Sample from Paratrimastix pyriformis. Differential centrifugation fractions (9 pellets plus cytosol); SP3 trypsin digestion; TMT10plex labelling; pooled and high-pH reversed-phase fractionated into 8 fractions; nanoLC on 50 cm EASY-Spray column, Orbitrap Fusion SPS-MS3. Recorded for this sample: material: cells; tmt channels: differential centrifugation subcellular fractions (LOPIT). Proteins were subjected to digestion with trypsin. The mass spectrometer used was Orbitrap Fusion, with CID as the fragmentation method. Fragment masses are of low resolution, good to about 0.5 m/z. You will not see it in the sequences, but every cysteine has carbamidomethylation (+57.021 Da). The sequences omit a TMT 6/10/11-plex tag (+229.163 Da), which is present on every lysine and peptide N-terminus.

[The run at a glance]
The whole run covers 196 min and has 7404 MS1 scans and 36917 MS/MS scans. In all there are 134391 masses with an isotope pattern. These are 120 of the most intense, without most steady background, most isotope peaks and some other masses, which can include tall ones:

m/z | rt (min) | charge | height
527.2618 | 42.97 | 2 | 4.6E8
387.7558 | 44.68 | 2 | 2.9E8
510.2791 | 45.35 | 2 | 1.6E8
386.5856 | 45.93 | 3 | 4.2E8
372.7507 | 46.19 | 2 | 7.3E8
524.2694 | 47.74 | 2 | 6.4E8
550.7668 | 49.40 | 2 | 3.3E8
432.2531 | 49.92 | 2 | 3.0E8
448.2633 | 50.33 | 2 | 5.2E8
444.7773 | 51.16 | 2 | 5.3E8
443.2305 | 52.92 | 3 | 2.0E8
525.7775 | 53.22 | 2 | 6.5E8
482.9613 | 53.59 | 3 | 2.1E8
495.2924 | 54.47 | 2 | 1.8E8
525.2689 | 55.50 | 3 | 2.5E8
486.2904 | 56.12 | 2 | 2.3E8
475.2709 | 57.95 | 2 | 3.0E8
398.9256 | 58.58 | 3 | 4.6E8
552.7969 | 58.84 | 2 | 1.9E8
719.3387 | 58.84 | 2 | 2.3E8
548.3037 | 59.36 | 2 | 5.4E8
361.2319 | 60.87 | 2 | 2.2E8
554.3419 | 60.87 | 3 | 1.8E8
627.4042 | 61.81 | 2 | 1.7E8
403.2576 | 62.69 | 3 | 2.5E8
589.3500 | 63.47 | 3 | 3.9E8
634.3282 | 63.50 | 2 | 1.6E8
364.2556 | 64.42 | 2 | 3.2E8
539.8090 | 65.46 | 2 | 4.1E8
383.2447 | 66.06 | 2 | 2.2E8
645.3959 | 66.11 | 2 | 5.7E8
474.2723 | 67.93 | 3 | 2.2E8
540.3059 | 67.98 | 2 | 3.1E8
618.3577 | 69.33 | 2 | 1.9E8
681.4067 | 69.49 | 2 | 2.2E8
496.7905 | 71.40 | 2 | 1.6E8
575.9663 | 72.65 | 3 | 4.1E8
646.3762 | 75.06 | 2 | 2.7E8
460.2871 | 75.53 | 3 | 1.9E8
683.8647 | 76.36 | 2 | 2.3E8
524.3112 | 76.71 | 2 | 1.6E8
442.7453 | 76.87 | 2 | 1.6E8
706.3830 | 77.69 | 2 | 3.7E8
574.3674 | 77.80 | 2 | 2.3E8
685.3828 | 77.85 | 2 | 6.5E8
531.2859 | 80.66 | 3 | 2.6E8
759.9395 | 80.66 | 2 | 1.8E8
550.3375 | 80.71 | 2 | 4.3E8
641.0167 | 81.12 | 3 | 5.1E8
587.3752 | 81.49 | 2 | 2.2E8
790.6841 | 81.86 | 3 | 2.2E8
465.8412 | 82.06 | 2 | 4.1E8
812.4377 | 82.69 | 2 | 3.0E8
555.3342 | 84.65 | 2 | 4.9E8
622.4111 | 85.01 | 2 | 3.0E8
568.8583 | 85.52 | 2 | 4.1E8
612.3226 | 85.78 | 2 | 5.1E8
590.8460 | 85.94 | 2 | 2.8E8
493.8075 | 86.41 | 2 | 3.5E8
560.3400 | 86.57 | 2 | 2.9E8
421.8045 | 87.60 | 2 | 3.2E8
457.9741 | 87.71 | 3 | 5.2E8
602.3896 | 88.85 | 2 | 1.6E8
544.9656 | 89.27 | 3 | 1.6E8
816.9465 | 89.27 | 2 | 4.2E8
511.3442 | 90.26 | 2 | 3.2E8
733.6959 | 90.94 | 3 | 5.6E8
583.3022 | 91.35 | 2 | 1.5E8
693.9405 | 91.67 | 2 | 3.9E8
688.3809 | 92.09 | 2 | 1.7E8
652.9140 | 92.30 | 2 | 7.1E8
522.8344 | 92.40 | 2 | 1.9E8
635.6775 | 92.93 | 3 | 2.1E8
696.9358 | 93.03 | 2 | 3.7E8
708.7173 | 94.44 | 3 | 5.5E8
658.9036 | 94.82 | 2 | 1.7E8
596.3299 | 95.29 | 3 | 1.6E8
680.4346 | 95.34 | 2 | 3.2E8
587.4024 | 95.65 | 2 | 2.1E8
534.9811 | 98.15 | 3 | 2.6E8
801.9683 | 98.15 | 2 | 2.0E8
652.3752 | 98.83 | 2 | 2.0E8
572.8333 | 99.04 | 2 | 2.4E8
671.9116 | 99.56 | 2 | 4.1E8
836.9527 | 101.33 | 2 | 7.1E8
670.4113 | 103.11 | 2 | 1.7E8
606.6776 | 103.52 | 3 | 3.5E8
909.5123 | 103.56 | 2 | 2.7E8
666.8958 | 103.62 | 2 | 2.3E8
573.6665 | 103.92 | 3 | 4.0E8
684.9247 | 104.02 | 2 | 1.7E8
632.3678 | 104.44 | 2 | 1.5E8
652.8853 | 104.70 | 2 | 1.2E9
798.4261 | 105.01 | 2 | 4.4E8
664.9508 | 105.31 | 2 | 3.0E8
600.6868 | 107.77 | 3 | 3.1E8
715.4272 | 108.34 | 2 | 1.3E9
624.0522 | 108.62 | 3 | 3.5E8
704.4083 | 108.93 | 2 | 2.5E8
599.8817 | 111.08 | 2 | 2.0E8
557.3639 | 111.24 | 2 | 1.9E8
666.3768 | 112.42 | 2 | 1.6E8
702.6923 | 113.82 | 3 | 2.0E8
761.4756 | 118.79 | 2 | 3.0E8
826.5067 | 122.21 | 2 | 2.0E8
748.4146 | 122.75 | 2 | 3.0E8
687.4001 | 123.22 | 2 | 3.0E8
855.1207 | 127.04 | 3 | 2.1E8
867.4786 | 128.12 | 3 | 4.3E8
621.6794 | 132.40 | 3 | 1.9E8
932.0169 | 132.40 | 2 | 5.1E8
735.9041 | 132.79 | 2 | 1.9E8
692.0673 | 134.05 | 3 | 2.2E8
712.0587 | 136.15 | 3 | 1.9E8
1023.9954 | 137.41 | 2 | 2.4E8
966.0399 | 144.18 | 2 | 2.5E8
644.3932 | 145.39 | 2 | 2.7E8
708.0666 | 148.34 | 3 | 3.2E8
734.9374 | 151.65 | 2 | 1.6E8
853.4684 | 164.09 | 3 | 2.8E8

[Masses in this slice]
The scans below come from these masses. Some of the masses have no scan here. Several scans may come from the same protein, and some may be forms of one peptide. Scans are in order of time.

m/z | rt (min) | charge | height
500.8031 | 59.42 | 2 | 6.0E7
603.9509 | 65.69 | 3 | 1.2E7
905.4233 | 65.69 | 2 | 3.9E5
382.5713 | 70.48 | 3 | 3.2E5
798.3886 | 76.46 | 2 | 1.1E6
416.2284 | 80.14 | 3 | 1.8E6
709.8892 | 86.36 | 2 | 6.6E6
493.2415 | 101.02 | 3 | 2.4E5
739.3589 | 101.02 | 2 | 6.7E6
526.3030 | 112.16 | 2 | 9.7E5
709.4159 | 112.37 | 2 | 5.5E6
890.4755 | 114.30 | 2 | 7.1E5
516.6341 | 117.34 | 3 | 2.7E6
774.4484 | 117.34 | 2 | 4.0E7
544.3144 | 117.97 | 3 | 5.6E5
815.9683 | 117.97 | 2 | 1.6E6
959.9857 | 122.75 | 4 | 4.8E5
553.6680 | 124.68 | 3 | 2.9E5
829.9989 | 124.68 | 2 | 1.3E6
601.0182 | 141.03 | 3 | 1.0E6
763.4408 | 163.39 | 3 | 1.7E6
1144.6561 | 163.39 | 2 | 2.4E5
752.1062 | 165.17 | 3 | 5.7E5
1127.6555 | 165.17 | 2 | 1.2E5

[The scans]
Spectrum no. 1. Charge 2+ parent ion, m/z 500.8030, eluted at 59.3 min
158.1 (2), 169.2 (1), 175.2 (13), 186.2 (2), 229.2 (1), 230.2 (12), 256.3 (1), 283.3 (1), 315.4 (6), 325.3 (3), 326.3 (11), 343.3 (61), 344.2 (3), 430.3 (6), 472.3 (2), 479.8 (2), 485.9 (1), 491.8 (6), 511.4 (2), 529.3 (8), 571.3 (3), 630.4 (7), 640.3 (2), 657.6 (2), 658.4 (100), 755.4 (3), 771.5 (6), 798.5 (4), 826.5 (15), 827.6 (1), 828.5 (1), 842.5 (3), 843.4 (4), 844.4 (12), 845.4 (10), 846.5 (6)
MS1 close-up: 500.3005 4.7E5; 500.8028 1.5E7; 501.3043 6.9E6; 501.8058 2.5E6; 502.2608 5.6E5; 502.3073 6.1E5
Annotated peaks: 175.2 (y1); 315.4 (a1); 325.3 (y3-H2O); 326.3 (y3-NH3); 343.3 (b1 or y3); 430.3 (b2); 491.8 (p-H2O^2+); 511.4 (b3-H2O); 529.3 (b3); 571.3 (y5); 630.4 (a4); 658.4 (y6 or b4); 755.4 (b5); 798.5 (a6); 826.5 (b6); 827.6 (b6 isotope)
ID: ISVEPAR (prob. 0.99)
Protein: Serine/arginine-rich splicing factor RS2Z32 (PAPYR_9212, A0ABQ8U912)

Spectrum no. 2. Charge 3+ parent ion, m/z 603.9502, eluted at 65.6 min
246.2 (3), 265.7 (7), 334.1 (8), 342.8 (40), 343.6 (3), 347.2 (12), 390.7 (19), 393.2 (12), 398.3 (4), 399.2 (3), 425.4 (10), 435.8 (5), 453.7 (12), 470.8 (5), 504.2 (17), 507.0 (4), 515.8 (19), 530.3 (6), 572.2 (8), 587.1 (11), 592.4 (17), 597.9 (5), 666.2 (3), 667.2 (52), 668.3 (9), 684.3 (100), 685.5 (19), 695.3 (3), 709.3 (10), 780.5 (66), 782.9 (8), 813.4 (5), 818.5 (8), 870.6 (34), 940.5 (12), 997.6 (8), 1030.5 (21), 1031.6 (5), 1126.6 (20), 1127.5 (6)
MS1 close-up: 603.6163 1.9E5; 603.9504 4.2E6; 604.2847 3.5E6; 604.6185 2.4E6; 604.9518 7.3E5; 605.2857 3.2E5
Annotated peaks: 246.2 (y2); 265.7 (y4^2+); 342.8 (y6^2+); 390.7 (b5^2+); 393.2 (y3); 398.3 (y7-H2O^2+); 435.8 (y8^2+); 504.2 (b3); 515.8 (y9^2+); 530.3 (y4); 572.2 (y10^2+); 587.1 (y5); 667.2 (b4); 668.3 (b4 isotope); 684.3 (y6); 685.5 (y6 isotope); 709.3 (b11^2+); 780.5 (b5); 782.9 (b12^2+); 813.4 (y7); 818.5 (b13^2+); 870.6 (y8); 940.5 (b6); 997.6 (b7); 1030.5 (y9); 1031.6 (y9 isotope); 1126.6 (b8); 1127.5 (b8 isotope)
ID: GGCYLCGEPGHFAR (prob. 0.99)
Protein: Serine/arginine-rich splicing factor RS2Z32 (PAPYR_9212, A0ABQ8U912)

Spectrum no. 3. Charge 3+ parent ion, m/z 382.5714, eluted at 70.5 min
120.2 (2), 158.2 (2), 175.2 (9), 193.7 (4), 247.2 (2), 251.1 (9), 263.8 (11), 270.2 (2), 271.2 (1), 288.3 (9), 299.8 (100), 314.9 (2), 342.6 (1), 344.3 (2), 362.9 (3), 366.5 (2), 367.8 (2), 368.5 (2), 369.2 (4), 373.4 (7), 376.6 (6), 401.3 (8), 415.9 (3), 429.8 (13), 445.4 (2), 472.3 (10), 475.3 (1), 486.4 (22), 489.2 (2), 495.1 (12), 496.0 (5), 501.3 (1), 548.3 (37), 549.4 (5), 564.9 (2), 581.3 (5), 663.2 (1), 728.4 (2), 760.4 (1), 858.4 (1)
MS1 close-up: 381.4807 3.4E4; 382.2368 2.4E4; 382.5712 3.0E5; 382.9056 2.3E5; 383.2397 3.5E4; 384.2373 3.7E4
Annotated peaks: 120.2 (Imm-F); 175.2 (y1); 193.7 (b1^2+); 270.2 (y2-H2O); 288.3 (y2); 299.8 (b3^2+); 373.4 (b4^2+); 376.6 (p-H2O^3+); 401.3 (y3); 429.8 (b5^2+); 486.4 (b6^2+); 548.3 (y4); 549.4 (y4 isotope); 581.3 (b3-NH3); 728.4 (b4-NH3); 760.4 (y6)
ID: RPDFLIR (prob. 0.98)
Protein: ORC1/DEAH AAA+ ATPase domain-containing protein (PAPYR_6595, A0ABQ8UJA0)

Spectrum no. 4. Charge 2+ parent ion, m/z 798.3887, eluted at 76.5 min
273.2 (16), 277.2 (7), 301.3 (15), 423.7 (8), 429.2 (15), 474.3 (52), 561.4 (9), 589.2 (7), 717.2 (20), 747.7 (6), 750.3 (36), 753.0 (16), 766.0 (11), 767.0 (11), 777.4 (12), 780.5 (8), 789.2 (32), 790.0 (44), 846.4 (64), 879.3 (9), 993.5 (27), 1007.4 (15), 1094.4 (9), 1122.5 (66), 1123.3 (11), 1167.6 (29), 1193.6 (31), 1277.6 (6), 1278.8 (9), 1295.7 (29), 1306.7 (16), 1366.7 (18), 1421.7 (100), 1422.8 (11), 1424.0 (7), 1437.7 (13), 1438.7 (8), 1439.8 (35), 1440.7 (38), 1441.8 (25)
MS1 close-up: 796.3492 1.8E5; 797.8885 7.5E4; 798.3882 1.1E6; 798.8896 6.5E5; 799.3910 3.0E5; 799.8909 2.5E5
Annotated peaks: 273.2 (a1); 301.3 (b1); 429.2 (b2); 474.3 (y4); 561.4 (a3); 589.2 (b3); 717.2 (b4); 750.3 (y6); 789.2 (p-H2O^2+); 846.4 (b5); 879.3 (y7); 993.5 (b6); 1007.4 (y8); 1122.5 (b7); 1167.6 (y9); 1193.6 (b8); 1277.6 (y10-H2O); 1295.7 (y10); 1306.7 (b9); 1421.7 (b10); 1422.8 (b10 isotope)
ID: AQCQEFEALDR (prob. 0.99)
Protein: ORC1/DEAH AAA+ ATPase domain-containing protein (PAPYR_6595, A0ABQ8UJA0)

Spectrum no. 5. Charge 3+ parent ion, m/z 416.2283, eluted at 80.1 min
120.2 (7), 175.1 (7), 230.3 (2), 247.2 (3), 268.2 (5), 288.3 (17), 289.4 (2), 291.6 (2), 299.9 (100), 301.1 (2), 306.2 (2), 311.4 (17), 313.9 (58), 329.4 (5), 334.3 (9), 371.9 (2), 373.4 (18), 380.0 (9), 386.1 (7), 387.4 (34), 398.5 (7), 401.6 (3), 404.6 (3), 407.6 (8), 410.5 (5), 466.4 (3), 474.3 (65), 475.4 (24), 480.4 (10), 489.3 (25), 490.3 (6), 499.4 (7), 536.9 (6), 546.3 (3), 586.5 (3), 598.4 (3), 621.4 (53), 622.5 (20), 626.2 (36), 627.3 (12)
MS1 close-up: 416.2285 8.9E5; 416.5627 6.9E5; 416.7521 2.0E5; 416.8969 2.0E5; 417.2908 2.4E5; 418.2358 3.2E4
Annotated peaks: 120.2 (Imm-F); 175.1 (y1); 288.3 (y2); 311.4 (y4^2+); 313.9 (b3^2+); 329.4 (b1); 380.0 (y5^2+); 387.4 (b4^2+); 474.3 (y3); 475.4 (y3 isotope); 480.4 (b5^2+); 489.3 (b2); 490.3 (b2 isotope); 536.9 (b6^2+); 598.4 (a3); 621.4 (y4); 622.5 (y4 isotope); 626.2 (b3); 627.3 (b3 isotope)
ID: VCHFWLR (prob. 0.99)
Protein: SH3 domain-containing protein (PAPYR_6438, A0ABQ8UF51)

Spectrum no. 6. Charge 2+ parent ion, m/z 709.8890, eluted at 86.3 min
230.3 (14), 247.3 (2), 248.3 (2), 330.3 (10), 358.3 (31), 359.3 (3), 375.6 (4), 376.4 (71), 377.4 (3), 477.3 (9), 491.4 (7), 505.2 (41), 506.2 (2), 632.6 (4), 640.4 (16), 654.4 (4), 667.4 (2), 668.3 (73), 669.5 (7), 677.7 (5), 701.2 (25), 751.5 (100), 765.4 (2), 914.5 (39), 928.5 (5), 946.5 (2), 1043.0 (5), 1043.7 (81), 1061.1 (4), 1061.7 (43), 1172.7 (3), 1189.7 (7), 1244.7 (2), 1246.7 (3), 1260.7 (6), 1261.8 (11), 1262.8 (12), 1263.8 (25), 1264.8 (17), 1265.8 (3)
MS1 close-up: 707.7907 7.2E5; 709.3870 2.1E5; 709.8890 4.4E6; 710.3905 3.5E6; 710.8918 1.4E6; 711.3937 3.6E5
Annotated peaks: 330.3 (a1); 358.3 (b1); 376.4 (y1); 377.4 (y1 isotope); 477.3 (a2); 491.4 (y2); 505.2 (b2); 506.2 (b2 isotope); 640.4 (a3); 654.4 (y3); 668.3 (b3); 669.5 (b3 isotope); 701.2 (p-H2O^2+); 751.5 (y4); 765.4 (b4); 914.5 (y5); 928.5 (b5); 1043.7 (b6); 1061.7 (y6)
ID: QFYPYDK (prob. 0.99)
Protein: SH3 domain-containing protein (PAPYR_6438, A0ABQ8UF51)

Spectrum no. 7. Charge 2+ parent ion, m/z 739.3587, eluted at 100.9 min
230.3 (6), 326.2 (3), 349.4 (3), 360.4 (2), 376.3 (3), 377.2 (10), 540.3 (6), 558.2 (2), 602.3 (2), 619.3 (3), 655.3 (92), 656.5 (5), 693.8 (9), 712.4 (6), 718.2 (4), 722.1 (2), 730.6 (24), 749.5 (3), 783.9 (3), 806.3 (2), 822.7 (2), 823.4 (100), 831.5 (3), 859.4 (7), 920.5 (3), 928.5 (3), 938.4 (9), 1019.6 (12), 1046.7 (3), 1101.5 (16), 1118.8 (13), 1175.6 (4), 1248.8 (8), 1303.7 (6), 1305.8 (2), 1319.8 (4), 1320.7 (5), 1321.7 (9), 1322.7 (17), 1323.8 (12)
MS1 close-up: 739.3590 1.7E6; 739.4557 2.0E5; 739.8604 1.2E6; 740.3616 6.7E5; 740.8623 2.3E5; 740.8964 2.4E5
Annotated peaks: 349.4 (a1); 360.4 (y3); 377.2 (b1); 540.3 (b2); 602.3 (y5-NH3); 619.3 (y5); 655.3 (b3); 656.5 (b3 isotope); 712.4 (b4); 730.6 (p-H2O^2+); 806.3 (y7-NH3); 823.4 (y7); 831.5 (a5); 859.4 (b5); 920.5 (y8-H2O); 938.4 (y8); 1019.6 (b6); 1101.5 (y9); 1118.8 (b7); 1175.6 (b8); 1303.7 (b9)
ID: FYDGFCVGQR (prob. 0.99)
Protein: SH3 domain-containing protein (PAPYR_6438, A0ABQ8UF51)

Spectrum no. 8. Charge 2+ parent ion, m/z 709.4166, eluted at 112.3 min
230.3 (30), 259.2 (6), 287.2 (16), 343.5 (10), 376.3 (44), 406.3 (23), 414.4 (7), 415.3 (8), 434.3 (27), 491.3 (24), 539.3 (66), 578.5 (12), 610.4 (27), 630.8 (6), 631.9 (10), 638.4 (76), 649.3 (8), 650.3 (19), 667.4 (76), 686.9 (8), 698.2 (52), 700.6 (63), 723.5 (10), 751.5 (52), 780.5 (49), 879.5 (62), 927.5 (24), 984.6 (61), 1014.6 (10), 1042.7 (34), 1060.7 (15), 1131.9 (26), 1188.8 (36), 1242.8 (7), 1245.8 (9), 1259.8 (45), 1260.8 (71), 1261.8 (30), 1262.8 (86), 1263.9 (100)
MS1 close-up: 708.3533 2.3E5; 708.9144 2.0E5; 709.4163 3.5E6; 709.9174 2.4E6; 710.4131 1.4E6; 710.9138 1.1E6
Annotated peaks: 259.2 (a1); 287.2 (b1); 376.3 (y1); 406.3 (a2); 434.3 (b2); 491.3 (b3); 539.3 (y2); 610.4 (a4); 638.4 (b4); 649.3 (y3-H2O); 650.3 (y3-NH3); 667.4 (y3); 700.6 (p-H2O^2+); 723.5 (a5); 751.5 (b5); 780.5 (y4); 879.5 (b6); 927.5 (y5); 984.6 (y6); 1014.6 (a7); 1042.7 (b7)
ID: GFGFIQYK (prob. 0.99)
Protein: RNA-binding protein 39 (PAPYR_8472, A0ABQ8UD27)

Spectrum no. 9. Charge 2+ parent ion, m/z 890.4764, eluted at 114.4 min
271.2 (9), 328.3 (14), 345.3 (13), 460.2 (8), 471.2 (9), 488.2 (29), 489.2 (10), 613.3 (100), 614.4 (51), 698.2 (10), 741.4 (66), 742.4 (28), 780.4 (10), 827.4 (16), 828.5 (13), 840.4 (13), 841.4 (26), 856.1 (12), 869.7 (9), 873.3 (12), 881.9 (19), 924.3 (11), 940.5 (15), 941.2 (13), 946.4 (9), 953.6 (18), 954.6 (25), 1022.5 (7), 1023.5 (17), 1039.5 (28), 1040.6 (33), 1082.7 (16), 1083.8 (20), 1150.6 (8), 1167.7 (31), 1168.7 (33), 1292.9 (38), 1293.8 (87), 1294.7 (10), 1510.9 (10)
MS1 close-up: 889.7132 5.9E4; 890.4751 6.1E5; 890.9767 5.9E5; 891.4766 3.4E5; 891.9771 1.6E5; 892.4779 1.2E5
Annotated peaks: -
ID: no reliable match

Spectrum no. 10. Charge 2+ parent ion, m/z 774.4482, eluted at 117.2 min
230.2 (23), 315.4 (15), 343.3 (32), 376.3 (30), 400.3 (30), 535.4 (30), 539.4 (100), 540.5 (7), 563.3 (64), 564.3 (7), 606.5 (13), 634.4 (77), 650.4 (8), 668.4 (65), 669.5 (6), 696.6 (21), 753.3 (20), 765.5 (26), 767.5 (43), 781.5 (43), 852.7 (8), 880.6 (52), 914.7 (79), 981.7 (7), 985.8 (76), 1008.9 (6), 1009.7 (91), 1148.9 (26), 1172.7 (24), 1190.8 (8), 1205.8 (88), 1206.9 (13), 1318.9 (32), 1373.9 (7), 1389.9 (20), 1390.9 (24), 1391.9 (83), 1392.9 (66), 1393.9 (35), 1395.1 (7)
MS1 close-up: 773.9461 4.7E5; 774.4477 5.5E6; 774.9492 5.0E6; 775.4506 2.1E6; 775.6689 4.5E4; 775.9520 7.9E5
Annotated peaks: 315.4 (a1); 343.3 (b1); 376.3 (y1); 400.3 (b2); 535.4 (a3); 539.4 (y2); 540.5 (y2 isotope); 563.3 (b3); 564.3 (b3 isotope); 606.5 (a4); 634.4 (b4); 650.4 (y3-H2O); 668.4 (y3); 669.5 (y3 isotope); 765.5 (p-H2O^2+); 767.5 (y4); 781.5 (b5); 852.7 (a6); 880.6 (b6); 914.7 (y5); 981.7 (a7); 985.8 (y6); 1009.7 (b7); 1148.9 (y7); 1172.7 (b8); 1205.8 (y8); 1206.9 (y8 isotope)
ID: LGYAFVEYK (prob. 0.99)
Protein: Serine/arginine-rich splicing factor RS2Z32 (PAPYR_9212, A0ABQ8U912)

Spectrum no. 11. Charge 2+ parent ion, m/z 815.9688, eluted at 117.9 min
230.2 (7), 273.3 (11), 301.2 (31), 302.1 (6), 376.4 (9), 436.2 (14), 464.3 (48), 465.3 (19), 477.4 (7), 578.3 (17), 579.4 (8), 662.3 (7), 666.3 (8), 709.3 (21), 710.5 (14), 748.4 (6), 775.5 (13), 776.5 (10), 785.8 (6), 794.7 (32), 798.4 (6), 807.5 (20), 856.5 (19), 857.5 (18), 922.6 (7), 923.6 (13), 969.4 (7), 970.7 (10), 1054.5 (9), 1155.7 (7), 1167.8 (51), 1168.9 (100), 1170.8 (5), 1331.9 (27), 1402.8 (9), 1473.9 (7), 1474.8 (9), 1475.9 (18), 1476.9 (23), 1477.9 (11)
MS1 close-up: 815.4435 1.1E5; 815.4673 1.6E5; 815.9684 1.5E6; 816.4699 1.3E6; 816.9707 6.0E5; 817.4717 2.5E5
Annotated peaks: 273.3 (a1); 301.2 (b1); 376.4 (y1); 436.2 (a2); 464.3 (b2); 465.3 (b2 isotope); 477.4 (y2); 578.3 (y3); 579.4 (y3 isotope); 662.3 (b4); 709.3 (y4); 775.5 (b5); 856.5 (y5); 922.6 (b6); 1167.8 (y8)
ID: AYPTLFMTTK (prob. 0.99)
Protein: SH3 domain-containing protein (PAPYR_6438, A0ABQ8UF51)

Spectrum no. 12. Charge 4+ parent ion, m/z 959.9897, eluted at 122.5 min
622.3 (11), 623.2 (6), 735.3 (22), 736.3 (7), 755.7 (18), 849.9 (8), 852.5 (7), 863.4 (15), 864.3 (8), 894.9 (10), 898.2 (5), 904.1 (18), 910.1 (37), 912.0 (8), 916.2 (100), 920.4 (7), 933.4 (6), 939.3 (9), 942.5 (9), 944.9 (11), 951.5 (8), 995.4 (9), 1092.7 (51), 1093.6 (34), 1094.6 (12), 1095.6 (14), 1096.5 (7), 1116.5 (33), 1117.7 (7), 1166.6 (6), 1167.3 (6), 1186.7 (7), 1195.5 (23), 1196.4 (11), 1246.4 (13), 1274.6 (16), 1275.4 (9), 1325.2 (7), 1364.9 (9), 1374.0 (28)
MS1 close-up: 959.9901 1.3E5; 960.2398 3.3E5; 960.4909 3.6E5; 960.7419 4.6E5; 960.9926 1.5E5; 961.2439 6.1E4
Annotated peaks: 622.3 (b3); 735.3 (b4); 736.3 (b4 isotope); 755.7 (y11^2+); 849.9 (y22^3+); 863.4 (b5); 864.3 (b5 isotope); 916.2 (y24^3+ or b17-H2O^2+); 920.4 (b6); 1092.7 (b8); 1093.6 (b8 isotope); 1095.6 (y9); 1096.5 (y9 isotope); 1116.5 (y18^2+ or y30^3+); 1166.6 (y19^2+); 1195.5 (y20^2+); 1274.6 (y22^2+)
ID: NFMIQGGDPTGTGTGGESIYDGKPFPIELHSR (prob. 0.90)
Protein: Peptidyl-prolyl cis-trans isomerase CYP57 (PAPYR_8161, A0ABQ8UCT5)

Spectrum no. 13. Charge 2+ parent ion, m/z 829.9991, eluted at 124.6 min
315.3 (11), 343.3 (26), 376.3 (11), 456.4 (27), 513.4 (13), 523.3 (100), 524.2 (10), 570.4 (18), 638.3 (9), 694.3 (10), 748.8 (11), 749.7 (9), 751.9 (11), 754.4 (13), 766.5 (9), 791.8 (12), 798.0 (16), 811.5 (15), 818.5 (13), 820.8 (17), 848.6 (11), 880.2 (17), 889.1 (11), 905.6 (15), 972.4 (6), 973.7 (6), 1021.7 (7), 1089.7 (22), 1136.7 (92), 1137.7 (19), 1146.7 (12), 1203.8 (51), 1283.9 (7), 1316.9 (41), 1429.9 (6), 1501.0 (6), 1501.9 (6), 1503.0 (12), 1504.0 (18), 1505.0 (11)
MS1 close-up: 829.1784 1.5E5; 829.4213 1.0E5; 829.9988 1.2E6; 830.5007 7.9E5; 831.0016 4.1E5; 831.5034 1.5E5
Annotated peaks: 315.3 (a1); 343.3 (b1); 376.3 (y1); 456.4 (b2); 513.4 (b3); 523.3 (y2); 524.2 (y2 isotope); 570.4 (b4); 638.3 (y3); 754.4 (b6); 811.5 (b7); 820.8 (p-H2O^2+); 848.6 (y5); 905.6 (y6); 1021.7 (b9); 1089.7 (y8); 1136.7 (b10); 1137.7 (b10 isotope); 1146.7 (y9); 1203.8 (y10); 1283.9 (b11); 1316.9 (y11)
ID: IIGGPSGPLDFK (prob. 0.99)
Protein: Adaptor protein complex 4 (AP-4) (PAPYR_6594, A0ABQ8UIN5)

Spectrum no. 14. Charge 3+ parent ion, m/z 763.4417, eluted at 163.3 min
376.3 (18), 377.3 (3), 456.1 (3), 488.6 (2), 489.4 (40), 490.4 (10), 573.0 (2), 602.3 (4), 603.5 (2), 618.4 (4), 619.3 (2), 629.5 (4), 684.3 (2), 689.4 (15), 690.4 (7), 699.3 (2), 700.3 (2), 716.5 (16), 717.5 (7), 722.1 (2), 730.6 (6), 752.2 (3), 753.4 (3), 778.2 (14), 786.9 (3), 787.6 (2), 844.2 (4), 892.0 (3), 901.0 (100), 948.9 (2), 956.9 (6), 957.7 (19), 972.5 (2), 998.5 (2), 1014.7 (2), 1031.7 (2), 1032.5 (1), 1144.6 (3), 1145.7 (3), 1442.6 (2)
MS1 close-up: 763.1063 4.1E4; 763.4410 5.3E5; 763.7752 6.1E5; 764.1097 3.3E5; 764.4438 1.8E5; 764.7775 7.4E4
Annotated peaks: 376.3 (y1); 377.3 (y1 isotope); 489.4 (y2); 490.4 (y2 isotope); 602.3 (y3); 603.5 (y3 isotope); 618.4 (b3); 629.5 (b9^2+); 689.4 (b4); 690.4 (b4 isotope); 716.5 (y4); 717.5 (y4 isotope); 730.6 (b11^2+); 752.2 (y11^2+); 778.2 (b12-H2O^2+); 786.9 (b12^2+); 844.2 (b13^2+); 901.0 (b14^2+); 972.5 (b6); 1031.7 (y7); 1032.5 (y7 isotope)
ID: QLFAPWGDIDSINIIK (prob. 0.99)
Protein: RNA-binding protein 39 (PAPYR_8472, A0ABQ8UD27)

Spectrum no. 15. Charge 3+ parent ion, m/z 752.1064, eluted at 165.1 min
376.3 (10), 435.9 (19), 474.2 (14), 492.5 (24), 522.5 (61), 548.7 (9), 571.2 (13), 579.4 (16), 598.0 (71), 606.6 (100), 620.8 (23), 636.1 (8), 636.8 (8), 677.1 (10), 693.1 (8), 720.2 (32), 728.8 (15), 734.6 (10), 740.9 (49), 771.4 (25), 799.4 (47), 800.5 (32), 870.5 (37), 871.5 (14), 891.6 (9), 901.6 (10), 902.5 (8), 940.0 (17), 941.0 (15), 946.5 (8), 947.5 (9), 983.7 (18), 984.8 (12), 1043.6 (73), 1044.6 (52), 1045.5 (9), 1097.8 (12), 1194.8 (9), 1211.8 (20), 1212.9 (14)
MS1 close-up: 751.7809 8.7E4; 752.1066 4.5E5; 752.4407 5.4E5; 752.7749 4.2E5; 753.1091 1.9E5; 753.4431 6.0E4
Annotated peaks: 474.2 (y4); 522.5 (y9^2+); 579.4 (y10^2+); 606.6 (b9^2+); 636.8 (y11^2+); 693.1 (y12^2+); 728.8 (b11^2+); 771.4 (b5); 799.4 (y7); 870.5 (b6); 871.5 (b6 isotope); 946.5 (y8); 947.5 (y17-H2O^2+); 983.7 (b7); 984.8 (b7 isotope); 1043.6 (y9); 1044.6 (y9 isotope); 1097.8 (b8)
ID: LLSVEVLNNPFPDIVVTR (prob. 0.90)
Protein: Peptidyl-prolyl cis-trans isomerase CYP57 (PAPYR_8161, A0ABQ8UCT5)

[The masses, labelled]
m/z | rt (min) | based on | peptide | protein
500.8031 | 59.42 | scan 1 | ISVEPAR | Serine/arginine-rich splicing factor RS2Z32 (A0ABQ8U912)
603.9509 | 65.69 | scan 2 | GGCYLCGEPGHFAR | Serine/arginine-rich splicing factor RS2Z32 (A0ABQ8U912)
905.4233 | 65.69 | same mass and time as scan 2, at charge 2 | GGCYLCGEPGHFAR | Serine/arginine-rich splicing factor RS2Z32 (A0ABQ8U912)
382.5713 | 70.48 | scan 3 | RPDFLIR | ORC1/DEAH AAA+ ATPase domain-containing protein (A0ABQ8UJA0)
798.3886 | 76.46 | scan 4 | AQCQEFEALDR | ORC1/DEAH AAA+ ATPase domain-containing protein (A0ABQ8UJA0)
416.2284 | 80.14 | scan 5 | VCHFWLR | SH3 domain-containing protein (A0ABQ8UF51)
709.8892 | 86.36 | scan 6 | QFYPYDK | SH3 domain-containing protein (A0ABQ8UF51)
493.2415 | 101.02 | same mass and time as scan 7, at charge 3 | FYDGFCVGQR | SH3 domain-containing protein (A0ABQ8UF51)
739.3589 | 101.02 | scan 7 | FYDGFCVGQR | SH3 domain-containing protein (A0ABQ8UF51)
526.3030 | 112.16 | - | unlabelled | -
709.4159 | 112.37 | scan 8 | GFGFIQYK | RNA-binding protein 39 (A0ABQ8UD27)
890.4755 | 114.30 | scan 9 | unlabelled | -
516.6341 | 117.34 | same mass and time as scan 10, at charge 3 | LGYAFVEYK | Serine/arginine-rich splicing factor RS2Z32 (A0ABQ8U912)
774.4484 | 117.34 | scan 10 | LGYAFVEYK | Serine/arginine-rich splicing factor RS2Z32 (A0ABQ8U912)
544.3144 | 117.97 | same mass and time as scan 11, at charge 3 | AYPTLFMTTK | SH3 domain-containing protein (A0ABQ8UF51)
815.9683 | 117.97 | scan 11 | AYPTLFMTTK | SH3 domain-containing protein (A0ABQ8UF51)
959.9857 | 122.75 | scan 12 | NFMIQGGDPTGTGTGGESIYDGKPFPIELHSR | Peptidyl-prolyl cis-trans isomerase CYP57 (A0ABQ8UCT5)
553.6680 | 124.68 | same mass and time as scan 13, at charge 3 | IIGGPSGPLDFK | Adaptor protein complex 4 (AP-4) (A0ABQ8UIN5)
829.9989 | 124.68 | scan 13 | IIGGPSGPLDFK | Adaptor protein complex 4 (AP-4) (A0ABQ8UIN5)
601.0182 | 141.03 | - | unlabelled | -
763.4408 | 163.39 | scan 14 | QLFAPWGDIDSINIIK | RNA-binding protein 39 (A0ABQ8UD27)
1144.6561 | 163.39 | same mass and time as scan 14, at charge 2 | QLFAPWGDIDSINIIK | RNA-binding protein 39 (A0ABQ8UD27)
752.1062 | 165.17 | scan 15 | LLSVEVLNNPFPDIVVTR | Peptidyl-prolyl cis-trans isomerase CYP57 (A0ABQ8UCT5)
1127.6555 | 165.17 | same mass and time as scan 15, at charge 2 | LLSVEVLNNPFPDIVVTR | Peptidyl-prolyl cis-trans isomerase CYP57 (A0ABQ8UCT5)

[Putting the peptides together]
- Scans 1, 2 and 10: 3 peptides of Serine/arginine-rich splicing factor RS2Z32 (PAPYR_9212, A0ABQ8U912). These scans cover residues 36-44, 66-72 and 111-124 of its 229 residues.
- Scans 3 and 4: 2 peptides of ORC1/DEAH AAA+ ATPase domain-containing protein (PAPYR_6595, A0ABQ8UJA0). These scans cover residues 308-318 and 448-454 of its 665 residues.
- Scans 5, 6, 7 and 11: 4 peptides of SH3 domain-containing protein (PAPYR_6438, A0ABQ8UF51). These scans cover residues 1485-1491, 1557-1563, 1568-1577 and 1645-1654 of its 1843 residues.
- Scans 8 and 14: 2 peptides of RNA-binding protein 39 (PAPYR_8472, A0ABQ8UD27). These scans cover residues 661-676 and 684-691 of its 974 residues.
- Scans 12 and 15: 2 peptides of Peptidyl-prolyl cis-trans isomerase CYP57 (PAPYR_8161, A0ABQ8UCT5). These scans cover residues 218-249 and 327-344 of its 1047 residues.